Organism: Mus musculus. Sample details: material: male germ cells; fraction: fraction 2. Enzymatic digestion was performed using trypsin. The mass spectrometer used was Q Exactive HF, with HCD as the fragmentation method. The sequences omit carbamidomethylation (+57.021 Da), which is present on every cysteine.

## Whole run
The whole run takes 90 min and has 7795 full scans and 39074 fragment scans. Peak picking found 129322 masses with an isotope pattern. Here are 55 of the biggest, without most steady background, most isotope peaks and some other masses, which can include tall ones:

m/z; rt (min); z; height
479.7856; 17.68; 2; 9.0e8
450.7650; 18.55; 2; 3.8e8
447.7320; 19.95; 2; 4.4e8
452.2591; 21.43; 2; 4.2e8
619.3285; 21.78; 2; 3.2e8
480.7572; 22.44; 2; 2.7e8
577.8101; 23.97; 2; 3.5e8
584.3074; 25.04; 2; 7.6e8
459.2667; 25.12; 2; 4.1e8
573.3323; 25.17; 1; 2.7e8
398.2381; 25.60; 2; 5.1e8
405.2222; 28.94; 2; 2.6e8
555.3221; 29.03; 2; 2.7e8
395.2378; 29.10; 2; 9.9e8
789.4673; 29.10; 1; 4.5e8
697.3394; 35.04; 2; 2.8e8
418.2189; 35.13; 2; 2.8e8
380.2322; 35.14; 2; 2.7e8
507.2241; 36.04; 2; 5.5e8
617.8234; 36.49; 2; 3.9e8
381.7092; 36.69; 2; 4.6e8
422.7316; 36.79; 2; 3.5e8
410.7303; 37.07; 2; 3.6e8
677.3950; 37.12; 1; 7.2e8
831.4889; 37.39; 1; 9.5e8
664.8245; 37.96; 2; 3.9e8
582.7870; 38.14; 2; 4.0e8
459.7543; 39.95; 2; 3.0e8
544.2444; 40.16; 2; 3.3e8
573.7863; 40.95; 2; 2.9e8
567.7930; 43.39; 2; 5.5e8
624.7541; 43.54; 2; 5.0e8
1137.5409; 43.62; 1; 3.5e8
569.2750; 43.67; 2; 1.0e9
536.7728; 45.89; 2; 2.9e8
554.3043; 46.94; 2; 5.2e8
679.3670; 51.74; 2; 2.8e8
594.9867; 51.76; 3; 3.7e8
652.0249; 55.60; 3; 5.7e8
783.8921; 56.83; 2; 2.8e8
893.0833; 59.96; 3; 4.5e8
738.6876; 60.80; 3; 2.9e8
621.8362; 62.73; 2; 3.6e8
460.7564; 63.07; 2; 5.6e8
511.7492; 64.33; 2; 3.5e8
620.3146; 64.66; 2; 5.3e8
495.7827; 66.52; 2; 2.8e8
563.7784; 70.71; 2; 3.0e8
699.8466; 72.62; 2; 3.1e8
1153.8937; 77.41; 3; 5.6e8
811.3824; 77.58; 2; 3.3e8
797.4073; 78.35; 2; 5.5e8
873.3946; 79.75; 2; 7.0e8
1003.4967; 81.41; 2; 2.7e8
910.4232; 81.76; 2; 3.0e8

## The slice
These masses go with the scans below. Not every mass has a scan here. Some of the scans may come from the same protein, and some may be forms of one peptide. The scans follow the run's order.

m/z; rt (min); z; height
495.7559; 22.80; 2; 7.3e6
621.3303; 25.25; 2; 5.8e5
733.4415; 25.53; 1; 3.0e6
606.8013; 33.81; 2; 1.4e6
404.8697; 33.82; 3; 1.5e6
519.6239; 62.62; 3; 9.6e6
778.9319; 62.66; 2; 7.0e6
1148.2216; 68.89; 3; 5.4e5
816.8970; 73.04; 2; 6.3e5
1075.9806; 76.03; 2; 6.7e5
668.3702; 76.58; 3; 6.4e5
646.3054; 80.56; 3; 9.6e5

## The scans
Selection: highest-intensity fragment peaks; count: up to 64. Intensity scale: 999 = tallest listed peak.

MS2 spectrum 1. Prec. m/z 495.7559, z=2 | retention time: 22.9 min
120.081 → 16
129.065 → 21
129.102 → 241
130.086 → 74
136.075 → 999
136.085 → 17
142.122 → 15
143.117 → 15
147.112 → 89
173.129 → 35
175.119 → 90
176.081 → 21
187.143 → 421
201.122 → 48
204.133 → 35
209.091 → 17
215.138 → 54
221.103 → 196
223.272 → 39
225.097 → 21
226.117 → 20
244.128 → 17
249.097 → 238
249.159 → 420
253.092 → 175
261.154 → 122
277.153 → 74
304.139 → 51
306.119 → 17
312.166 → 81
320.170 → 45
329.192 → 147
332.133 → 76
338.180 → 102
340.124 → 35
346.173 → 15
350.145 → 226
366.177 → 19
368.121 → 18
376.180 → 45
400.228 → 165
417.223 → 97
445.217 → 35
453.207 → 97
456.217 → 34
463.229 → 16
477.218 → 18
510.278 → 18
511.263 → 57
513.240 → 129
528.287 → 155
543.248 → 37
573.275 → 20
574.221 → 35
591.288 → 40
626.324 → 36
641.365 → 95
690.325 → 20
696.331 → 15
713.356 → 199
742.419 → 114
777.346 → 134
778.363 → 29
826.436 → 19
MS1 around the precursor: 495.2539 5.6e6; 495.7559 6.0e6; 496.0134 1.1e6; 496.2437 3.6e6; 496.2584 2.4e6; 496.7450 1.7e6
Peak labels: 175.12 [y(1) +R]; 329.19 [y(3) +PG]; 400.23 [y(4) +A]; 528.29 [y(5) +Q]; 641.37 [y(6) +L]; 742.42 [y(7) +T]; 249.10 [b(2) +[Gln->pyro-Glu]-QH]; 350.15 [b(3) +T]; 463.23 [b(4) +L]; 591.29 [b(5) +Q]; 312.17 [y(3)-NH3]; 511.26 [y(5)-NH3]; 332.13 [b(3)-H2O]; 445.22 [b(4)-H2O]; 573.28 [b(5)-H2O]; 221.10 [a(2)]; 226.12 [APG internal]
ID: [Gln->pyro-Glu]-QHTLQAPGR (very high, 99%)
Source protein: Heat shock 70 kDa protein 14 (Hspa14, Q99M31)

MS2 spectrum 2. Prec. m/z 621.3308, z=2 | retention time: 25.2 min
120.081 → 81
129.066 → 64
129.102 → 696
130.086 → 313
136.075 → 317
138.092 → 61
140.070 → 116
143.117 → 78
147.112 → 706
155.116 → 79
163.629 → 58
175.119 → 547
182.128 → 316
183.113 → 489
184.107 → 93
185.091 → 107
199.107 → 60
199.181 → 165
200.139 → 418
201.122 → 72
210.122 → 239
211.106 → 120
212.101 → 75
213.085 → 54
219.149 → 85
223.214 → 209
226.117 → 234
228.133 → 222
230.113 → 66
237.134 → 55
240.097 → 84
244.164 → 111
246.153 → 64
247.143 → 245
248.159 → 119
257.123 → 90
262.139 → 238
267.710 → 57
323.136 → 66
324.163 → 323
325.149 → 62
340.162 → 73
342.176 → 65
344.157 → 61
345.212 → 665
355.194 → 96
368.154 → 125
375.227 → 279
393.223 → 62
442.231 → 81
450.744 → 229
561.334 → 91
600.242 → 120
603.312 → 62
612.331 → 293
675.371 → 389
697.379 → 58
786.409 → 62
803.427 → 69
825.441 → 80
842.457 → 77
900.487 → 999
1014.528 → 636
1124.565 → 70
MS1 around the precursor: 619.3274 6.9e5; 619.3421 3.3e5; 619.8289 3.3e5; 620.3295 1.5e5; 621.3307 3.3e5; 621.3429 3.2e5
Peak labels: 175.12 [y(1) +R]; 561.33 [y(5)]; 675.37 [y(6) +N]; 803.43 [y(7) +Q]; 900.49 [y(8) +P]; 450.74 [y(8)^2+]; 1014.53 [y(9) +N]; 228.13 [b(2) +QV]; 342.18 [b(3) +N]; 786.41 [y(7)-NH3]; 442.23 [y(8)-NH3^2+]; 210.12 [b(2)-H2O]; 211.11 [b(2)-NH3]; 324.16 [b(3)-H2O]; 325.15 [b(3)-NH3]; 200.14 [a(2)]; 612.33 [p-H2O^2+]; 340.16 [NPQ internal]
ID: QVNPQNSVTVR (very high, 99%)
Source protein: Activating transcription factor 7-interacting protein 1 (Atf7ip, Q7TT18)

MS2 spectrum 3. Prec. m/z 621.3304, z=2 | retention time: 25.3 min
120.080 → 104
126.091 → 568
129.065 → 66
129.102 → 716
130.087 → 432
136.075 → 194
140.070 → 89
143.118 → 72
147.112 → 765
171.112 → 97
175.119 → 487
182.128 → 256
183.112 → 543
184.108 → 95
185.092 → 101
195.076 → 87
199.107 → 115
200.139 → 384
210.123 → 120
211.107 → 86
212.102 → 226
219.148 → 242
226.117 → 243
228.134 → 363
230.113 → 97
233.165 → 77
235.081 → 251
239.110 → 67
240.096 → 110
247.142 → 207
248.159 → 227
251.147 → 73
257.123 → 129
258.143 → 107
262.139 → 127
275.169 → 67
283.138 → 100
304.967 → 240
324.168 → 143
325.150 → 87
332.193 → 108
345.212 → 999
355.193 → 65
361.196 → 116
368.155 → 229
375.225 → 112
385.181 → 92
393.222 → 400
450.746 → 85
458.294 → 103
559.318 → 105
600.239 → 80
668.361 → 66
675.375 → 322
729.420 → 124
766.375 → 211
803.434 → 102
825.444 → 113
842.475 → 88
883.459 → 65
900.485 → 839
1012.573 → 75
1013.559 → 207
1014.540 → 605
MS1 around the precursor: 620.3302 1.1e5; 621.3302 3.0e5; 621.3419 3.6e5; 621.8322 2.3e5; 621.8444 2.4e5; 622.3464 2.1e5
Same precursor as scan 2 and at about the same time. Shared peaks include that scan's b(2), y(1), y(6), y(7), y(8) and y(8)^2+.
Peak labels: 175.12 [y(1) +R]; 675.38 [y(6)]; 803.43 [y(7) +Q]; 900.49 [y(8) +P]; 450.75 [y(8)^2+]; 228.13 [b(2) +QV]; 883.46 [y(8)-NH3]; 210.12 [b(2)-H2O]; 211.11 [b(2)-NH3]; 324.17 [b(3)-H2O]; 325.15 [b(3)-NH3]; 200.14 [a(2)]
ID: QVNPQNSVTVR (very high, 99%)
Source protein: Activating transcription factor 7-interacting protein 1 (Atf7ip, Q7TT18)

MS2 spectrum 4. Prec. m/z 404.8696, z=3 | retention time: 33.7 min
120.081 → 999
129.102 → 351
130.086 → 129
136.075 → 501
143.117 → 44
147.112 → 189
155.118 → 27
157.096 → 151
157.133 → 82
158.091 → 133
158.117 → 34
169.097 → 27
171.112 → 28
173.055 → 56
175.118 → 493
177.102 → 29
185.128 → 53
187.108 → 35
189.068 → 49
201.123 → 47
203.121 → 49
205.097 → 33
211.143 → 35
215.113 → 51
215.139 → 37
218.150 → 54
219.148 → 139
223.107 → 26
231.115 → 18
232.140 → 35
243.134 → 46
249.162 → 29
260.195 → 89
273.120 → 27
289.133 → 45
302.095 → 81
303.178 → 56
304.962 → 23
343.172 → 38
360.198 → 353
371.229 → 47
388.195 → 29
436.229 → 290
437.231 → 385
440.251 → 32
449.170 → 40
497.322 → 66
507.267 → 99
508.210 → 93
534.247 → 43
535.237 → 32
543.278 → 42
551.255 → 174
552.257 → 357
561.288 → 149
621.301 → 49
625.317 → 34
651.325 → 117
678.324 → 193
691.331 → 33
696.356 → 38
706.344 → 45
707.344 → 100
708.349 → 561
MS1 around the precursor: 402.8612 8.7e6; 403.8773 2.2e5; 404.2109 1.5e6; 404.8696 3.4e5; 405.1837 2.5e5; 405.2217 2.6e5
Peak labels: 175.12 [y(1) +R]; 303.18 [y(3) +GA]; 360.20 [y(4) +G]; 507.27 [y(5) +F]; 371.23 [b(3) +KLE]; 543.28 [b(5) +DG]; 706.34 [b(6) +Y]; 158.09 [y(1)-NH3]; 343.17 [y(4)-NH3]; 534.25 [y(10)-NH3^2+]; 120.08 [Imm-F]; 136.08 [Imm-Y]
ID: KLEDGYFGGAR (very high, 99%)
Source protein: Phosphorylase b kinase regulatory subunit alpha, liver isoform (Phka2, Q8BWJ3)

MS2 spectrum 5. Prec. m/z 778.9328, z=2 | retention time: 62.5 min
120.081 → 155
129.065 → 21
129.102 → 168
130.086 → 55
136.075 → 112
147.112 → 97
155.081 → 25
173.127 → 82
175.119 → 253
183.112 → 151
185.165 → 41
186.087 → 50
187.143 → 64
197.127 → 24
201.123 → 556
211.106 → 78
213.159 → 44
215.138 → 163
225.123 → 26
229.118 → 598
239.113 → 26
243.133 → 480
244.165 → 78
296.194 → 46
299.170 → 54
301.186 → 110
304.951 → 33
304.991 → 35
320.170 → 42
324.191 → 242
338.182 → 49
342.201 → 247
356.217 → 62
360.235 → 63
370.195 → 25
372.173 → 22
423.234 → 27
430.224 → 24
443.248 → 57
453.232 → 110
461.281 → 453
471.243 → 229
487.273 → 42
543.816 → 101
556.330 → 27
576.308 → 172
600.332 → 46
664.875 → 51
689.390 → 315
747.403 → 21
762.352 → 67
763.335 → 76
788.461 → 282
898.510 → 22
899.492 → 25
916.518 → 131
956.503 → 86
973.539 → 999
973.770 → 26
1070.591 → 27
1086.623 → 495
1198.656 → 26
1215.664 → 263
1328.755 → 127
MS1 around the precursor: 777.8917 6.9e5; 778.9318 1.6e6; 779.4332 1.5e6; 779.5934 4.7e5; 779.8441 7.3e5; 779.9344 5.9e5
Peak labels: 175.12 [y(1) +R]; 360.24 [y(3) +GK]; 461.28 [y(4) +T]; 576.31 [y(5) +D]; 689.39 [y(6) +L]; 788.46 [y(7) +V]; 916.52 [y(8) +Q]; 973.54 [y(9) +G]; 487.27 [y(9)^2+]; 1086.62 [y(10) +L]; 543.82 [y(10)^2+]; 1215.66 [y(11) +E]; 1328.76 [y(12) +L]; 664.88 [y(12)^2+]; 229.12 [b(2) +EV]; 342.20 [b(3) +L]; 471.24 [b(4) +E]; 898.51 [y(8)-H2O]; 899.49 [y(8)-NH3]; 211.11 [b(2)-H2O]; 324.19 [b(3)-H2O]; 453.23 [b(4)-H2O]; 201.12 [a(2)]; 443.25 [a(4)]; 185.17 [VL-CO internal]; 186.09 [GQ internal]; 213.16 [VL internal]; 215.14 [LE-CO internal]; 225.12 [LE-H2O internal]; 243.13 [LE internal]; 299.17 [LGQ internal]; 356.22 [LEL internal]
ID: EVLELGQVLDTGKR (very high, 99%)
Source protein: Protein canopy homolog 4 (Cnpy4, Q8BQ47)

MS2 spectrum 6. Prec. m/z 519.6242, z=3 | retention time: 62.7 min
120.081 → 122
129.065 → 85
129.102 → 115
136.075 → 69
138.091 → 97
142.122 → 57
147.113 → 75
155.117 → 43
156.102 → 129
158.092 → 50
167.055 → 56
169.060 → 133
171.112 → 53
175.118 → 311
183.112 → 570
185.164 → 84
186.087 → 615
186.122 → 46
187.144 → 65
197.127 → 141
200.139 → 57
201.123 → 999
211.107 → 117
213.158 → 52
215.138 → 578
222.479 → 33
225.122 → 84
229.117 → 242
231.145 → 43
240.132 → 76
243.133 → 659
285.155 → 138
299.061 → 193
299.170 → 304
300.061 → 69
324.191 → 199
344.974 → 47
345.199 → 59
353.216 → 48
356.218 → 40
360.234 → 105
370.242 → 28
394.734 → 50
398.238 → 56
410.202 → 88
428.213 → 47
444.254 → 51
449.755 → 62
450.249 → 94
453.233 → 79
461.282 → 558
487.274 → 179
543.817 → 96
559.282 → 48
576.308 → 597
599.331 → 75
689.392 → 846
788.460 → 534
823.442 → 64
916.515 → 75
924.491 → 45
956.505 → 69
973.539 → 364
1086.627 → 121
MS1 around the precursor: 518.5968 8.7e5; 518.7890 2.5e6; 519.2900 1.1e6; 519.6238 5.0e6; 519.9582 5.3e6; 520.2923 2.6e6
Same neutral mass as scan 5, at another charge and at about the same time. The peaks in common include that scan's y(5), y(6), y(7), y(8), y(9), y(9)^2+, y(10) and y(10)^2+.
Peak labels: 175.12 [y(1) +R]; 360.23 [y(3) +GK]; 461.28 [y(4) +T]; 231.15 [y(4)^2+]; 576.31 [y(5) +D]; 689.39 [y(6) +L]; 345.20 [y(6)^2+]; 788.46 [y(7) +V]; 394.73 [y(7)^2+]; 916.52 [y(8) +Q]; 973.54 [y(9) +G]; 487.27 [y(9)^2+]; 1086.63 [y(10) +L]; 543.82 [y(10)^2+]; 229.12 [b(2) +EV]; 158.09 [y(1)-NH3]; 444.25 [y(4)-NH3]; 559.28 [y(5)-NH3]; 449.76 [y(8)-H2O^2+]; 450.25 [y(8)-NH3^2+]; 956.51 [y(9)-NH3]; 599.33 [y(11)-H2O^2+]; 211.11 [b(2)-H2O]; 324.19 [b(3)-H2O]; 453.23 [b(4)-H2O]; 201.12 [a(2)]; 171.11 [LG internal]; 185.16 [VL-CO internal]; 186.09 [GQ internal]; 186.12 [GK internal]; 213.16 [VL internal]; 215.14 [LE-CO internal]; 225.12 [LE-H2O internal]; 243.13 [LE internal]; 285.16 [GQV internal]; 299.17 [LGQ internal]; 356.22 [LEL internal]; 398.24 [LGQV internal]; 428.21 [ELGQ internal]
ID: EVLELGQVLDTGKR (very high, 99%)
Source protein: Protein canopy homolog 4 (Cnpy4, Q8BQ47)

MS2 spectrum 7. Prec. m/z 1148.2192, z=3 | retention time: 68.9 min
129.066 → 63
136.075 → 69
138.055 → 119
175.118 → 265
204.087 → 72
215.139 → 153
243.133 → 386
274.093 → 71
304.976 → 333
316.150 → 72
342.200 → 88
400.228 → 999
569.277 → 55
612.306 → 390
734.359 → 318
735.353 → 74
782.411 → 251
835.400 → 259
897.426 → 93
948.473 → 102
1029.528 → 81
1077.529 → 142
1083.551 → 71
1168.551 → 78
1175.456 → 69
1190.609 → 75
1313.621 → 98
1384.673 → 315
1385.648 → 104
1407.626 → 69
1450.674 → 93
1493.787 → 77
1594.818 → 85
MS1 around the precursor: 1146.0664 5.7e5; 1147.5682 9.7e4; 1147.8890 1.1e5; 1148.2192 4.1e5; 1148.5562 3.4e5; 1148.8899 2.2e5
Peak labels: 175.12 [y(1) +R]; 400.23 [y(3) +PQ]; 612.31 [y(5) +PD]; 782.41 [y(7) +GI]; 897.43 [y(8) +D]; 1083.55 [y(10) +SV]; 1313.62 [y(12) +TE]; 1450.67 [y(13) +H]; 243.13 [b(2) +LE]; 342.20 [b(3) +V]; 215.14 [a(2)]; 316.15 [EVS internal]
ID: LEVSSLAQTSSAVASSTDGSIHTESVDGIPDPQR via the M+1 peak (high, 85%)
Source protein: Transmembrane and coiled-coil domains protein 1 (Tmcc1, Q69ZZ6)

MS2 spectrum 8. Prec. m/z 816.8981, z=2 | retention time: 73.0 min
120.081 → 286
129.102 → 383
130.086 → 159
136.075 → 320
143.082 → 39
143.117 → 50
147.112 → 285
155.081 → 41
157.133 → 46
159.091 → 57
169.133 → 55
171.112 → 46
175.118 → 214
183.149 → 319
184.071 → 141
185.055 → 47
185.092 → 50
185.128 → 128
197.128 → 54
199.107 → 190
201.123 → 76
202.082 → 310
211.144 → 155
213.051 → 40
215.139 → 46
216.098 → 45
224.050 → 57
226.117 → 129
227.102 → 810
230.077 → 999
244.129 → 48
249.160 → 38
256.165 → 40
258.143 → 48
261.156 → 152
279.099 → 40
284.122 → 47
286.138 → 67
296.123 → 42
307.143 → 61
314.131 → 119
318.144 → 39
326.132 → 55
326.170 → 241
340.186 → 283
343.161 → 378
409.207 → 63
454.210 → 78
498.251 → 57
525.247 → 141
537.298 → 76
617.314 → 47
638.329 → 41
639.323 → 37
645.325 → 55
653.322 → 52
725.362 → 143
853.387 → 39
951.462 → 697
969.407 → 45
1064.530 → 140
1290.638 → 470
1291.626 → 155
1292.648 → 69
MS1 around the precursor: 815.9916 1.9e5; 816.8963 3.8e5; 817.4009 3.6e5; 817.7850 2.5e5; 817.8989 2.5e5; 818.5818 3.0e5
Peak labels: 147.11 [y(1) +K]; 307.14 [y(2) +C]; 454.21 [y(3) +F]; 525.25 [y(4) +A]; 638.33 [y(5) +I]; 725.36 [y(6) +S]; 951.46 [y(8) +PE]; 1290.64 [y(11) +PEI]; 230.08 [b(2) +ND]; 343.16 [b(3) +I]; 129.10 [y(1)-H2O]; 130.09 [y(1)-NH3]; 213.05 [b(2)-NH3]; 326.13 [b(3)-NH3]; 202.08 [a(2)]; 157.13 [IA-CO internal]; 183.15 [IP-CO internal]; 185.13 [IA internal]; 199.11 [PE-CO internal]; 201.12 [SI internal]; 211.14 [IP internal]; 227.10 [PE internal]; 296.12 [PES-H2O internal]; 314.13 [PES internal]; 326.17 [DIP internal]; 340.19 [IPE internal]; 498.25 [PESIA internal]; 645.33 [PESIAF internal]; 120.08 [Imm-F]
ID: NDIPEIPESIAFCK (very high, 99%)
Source protein: Leucine-rich repeat-containing protein 1 (Lrrc1, Q80VQ1)

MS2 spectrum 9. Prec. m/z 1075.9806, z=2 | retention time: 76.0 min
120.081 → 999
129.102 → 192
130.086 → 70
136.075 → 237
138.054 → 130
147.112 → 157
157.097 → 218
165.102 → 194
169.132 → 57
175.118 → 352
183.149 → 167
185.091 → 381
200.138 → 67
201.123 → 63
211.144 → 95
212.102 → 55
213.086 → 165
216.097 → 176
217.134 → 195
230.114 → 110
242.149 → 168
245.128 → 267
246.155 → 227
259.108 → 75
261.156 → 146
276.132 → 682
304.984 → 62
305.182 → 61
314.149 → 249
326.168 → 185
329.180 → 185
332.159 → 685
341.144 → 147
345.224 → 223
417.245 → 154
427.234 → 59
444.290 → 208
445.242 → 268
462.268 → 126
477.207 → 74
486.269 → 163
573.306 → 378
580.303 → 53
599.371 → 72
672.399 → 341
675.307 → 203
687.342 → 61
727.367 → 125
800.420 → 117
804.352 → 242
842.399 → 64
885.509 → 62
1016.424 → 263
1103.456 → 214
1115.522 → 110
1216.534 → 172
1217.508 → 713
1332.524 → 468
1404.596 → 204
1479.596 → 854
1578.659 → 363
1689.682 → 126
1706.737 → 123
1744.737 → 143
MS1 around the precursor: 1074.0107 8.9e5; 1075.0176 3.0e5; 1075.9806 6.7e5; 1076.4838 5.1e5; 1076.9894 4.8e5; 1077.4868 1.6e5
Peak labels: 175.12 [y(1) +R]; 675.31 [y(5)]; 804.35 [y(6) +E]; 1016.42 [y(8) +PD]; 1103.46 [y(9) +S]; 1217.51 [y(10) +N]; 1332.52 [y(11) +N[Deamidated]]; 1479.60 [y(12) +F]; 1578.66 [y(13) +V]; 1706.74 [y(14) +Q]; 185.09 [b(2) +SP]; 332.16 [b(3) +F]; 445.24 [b(4) +L]; 573.31 [b(5) +Q]; 1689.68 [y(14)-NH3]; 314.15 [b(3)-H2O]; 427.23 [b(4)-H2O]; 157.10 [a(2)]; 417.25 [a(4)]; 213.09 [PD internal]; 217.13 [PF-CO internal]; 242.15 [LQ internal]; 245.13 [PF internal]; 486.27 [PFLQ internal]; 120.08 [Imm-F]; 136.08 [Imm-Y]
ID: SPFLQVFN[Deamidated]NSPDESSYYR (very high, 98%)
Source protein: Protein transport protein Sec23A (Sec23a, Q01405) (or a close relative)

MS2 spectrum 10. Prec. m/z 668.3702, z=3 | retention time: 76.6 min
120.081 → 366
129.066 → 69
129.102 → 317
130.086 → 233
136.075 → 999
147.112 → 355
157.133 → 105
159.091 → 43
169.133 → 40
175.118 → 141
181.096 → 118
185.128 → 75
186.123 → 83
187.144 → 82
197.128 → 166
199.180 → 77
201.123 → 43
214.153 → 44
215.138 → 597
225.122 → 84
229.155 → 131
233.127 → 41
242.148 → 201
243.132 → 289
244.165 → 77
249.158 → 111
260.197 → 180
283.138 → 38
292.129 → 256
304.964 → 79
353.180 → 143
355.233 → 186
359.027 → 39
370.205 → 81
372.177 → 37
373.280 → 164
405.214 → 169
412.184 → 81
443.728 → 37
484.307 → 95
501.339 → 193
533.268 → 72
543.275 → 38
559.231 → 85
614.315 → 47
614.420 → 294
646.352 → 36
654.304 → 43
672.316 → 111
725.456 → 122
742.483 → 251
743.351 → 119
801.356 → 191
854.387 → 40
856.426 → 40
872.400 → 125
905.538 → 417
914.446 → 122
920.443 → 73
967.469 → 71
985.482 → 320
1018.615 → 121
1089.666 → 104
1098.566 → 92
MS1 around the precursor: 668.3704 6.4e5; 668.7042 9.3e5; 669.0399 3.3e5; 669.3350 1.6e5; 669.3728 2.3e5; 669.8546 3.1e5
Peak labels: 147.11 [y(1) +K]; 260.20 [y(2) +L]; 373.28 [y(3) +L]; 187.14 [y(3)^2+]; 501.34 [y(4) +Q]; 614.42 [y(5) +I]; 742.48 [y(6) +Q]; 905.54 [y(7) +Y]; 1018.62 [y(8) +L]; 1089.67 [y(9) +A]; 243.13 [b(2) +LE]; 543.28 [b(5) +N[Deamidated]GK]; 672.32 [b(6) +E]; 801.36 [b(7) +E]; 914.45 [b(8) +L]; 985.48 [b(9) +A]; 1098.57 [b(10) +L]; 129.10 [y(1)-H2O]; 130.09 [y(1)-NH3]; 484.31 [y(4)-NH3]; 725.46 [y(6)-NH3]; 225.12 [b(2)-H2O]; 654.30 [b(6)-H2O]; 967.47 [b(9)-H2O]; 215.14 [a(2)]; 157.13 [LA-CO internal]; 185.13 [LA internal]; 186.12 [GK internal]; 214.15 [QI-CO internal]; 242.15 [QI internal]; 292.13 [YQ internal]; 355.23 [IQL internal]; 370.21 [QIQ internal]; 372.18 [EEL internal]; 405.21 [LYQ internal]; 533.27 [YQIQ internal]; 136.08 [Imm-Y]
ID: LEN[Deamidated]GKEELALYQIQLLK (high, 95%)
Source protein: Bifunctional coenzyme A synthase (Coasy, Q9DBL7)

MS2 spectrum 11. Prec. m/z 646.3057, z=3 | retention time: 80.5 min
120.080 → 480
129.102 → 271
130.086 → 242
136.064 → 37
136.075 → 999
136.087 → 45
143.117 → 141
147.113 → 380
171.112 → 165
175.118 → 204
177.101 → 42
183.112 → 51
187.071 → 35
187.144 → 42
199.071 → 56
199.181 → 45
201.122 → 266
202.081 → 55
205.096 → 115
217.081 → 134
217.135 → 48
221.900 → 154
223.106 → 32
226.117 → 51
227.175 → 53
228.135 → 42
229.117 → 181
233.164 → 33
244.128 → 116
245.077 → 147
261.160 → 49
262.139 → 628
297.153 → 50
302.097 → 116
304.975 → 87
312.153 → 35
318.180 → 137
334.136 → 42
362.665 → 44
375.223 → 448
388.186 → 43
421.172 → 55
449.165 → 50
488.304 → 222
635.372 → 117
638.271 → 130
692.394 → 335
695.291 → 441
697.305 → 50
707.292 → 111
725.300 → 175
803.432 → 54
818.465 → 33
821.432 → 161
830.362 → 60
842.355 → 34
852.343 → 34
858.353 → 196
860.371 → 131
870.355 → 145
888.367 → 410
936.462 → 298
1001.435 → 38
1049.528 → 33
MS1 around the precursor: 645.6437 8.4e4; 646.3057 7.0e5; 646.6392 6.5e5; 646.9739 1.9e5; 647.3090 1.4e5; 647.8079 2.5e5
Peak labels: 147.11 [y(1) +K]; 262.14 [y(2) +D]; 375.22 [y(3) +L]; 488.30 [y(4) +L]; 635.37 [y(5) +F]; 692.39 [y(6) +G]; 821.43 [y(7) +E]; 936.46 [y(8) +D]; 171.11 [b(2) +LG]; 228.14 [b(3) +G]; 638.27 [b(7)]; 725.30 [b(8) +S]; 888.37 [b(9) +Y]; 1001.44 [b(10) +L]; 129.10 [y(1)-H2O]; 130.09 [y(1)-NH3]; 244.13 [y(2)-H2O]; 803.43 [y(7)-H2O]; 297.15 [b(4)-H2O]; 707.29 [b(8)-H2O]; 870.36 [b(9)-H2O]; 143.12 [a(2)]; 697.31 [a(8)]; 860.37 [a(9)]; 177.10 [GF-CO internal]; 183.11 [SL-H2O internal]; 187.07 [EG internal]; 199.18 [LL-CO internal]; 201.12 [SL internal]; 202.08 [GGS internal]; 205.10 [GF internal]; 217.08 [DE-CO internal]; 227.18 [LL internal]; 229.12 [LD internal]; 233.16 [FL-CO internal]; 245.08 [DE internal]; 261.16 [FL internal]; 302.10 [DEG internal]; 318.18 [GFL internal]; 334.14 [EGF internal]; 449.17 [DEGF internal]; 120.08 [Imm-F]; 136.08 [Imm-Y]
ID: LGGSLADSYLDEGFLLDK with an aluminium ion in place of three protons (+23.958 Da) (unlocalised) (high, 90%)
Source protein: T-complex protein 1 subunit beta (Cct2, P80314)

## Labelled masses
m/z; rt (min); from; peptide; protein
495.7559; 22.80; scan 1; [Gln->pyro-Glu]-QHTLQAPGR; Hspa14
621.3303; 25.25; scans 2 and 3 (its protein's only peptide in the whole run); QVNPQNSVTVR; Atf7ip (rests on one peptide)
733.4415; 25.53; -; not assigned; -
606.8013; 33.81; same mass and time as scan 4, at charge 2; KLEDGYFGGAR; Phka2
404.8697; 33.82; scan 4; KLEDGYFGGAR; Phka2
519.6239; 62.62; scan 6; EVLELGQVLDTGKR; Cnpy4
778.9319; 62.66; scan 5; EVLELGQVLDTGKR; Cnpy4
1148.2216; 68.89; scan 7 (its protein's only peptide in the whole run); LEVSSLAQTSSAVASSTDGSIHTESVDGIPDPQR via the M+1 peak; Tmcc1 (rests on one peptide)
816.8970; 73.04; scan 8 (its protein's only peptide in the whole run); NDIPEIPESIAFCK; Lrrc1 (rests on one peptide)
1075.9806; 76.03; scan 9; SPFLQVFN[Deamidated]NSPDESSYYR; Sec23a (or a close relative)
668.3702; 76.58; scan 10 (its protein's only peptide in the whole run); LEN[Deamidated]GKEELALYQIQLLK; Coasy (rests on one peptide)
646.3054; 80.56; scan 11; LGGSLADSYLDEGFLLDK + an aluminium ion in place of three protons (+23.958 Da) (site open); Cct2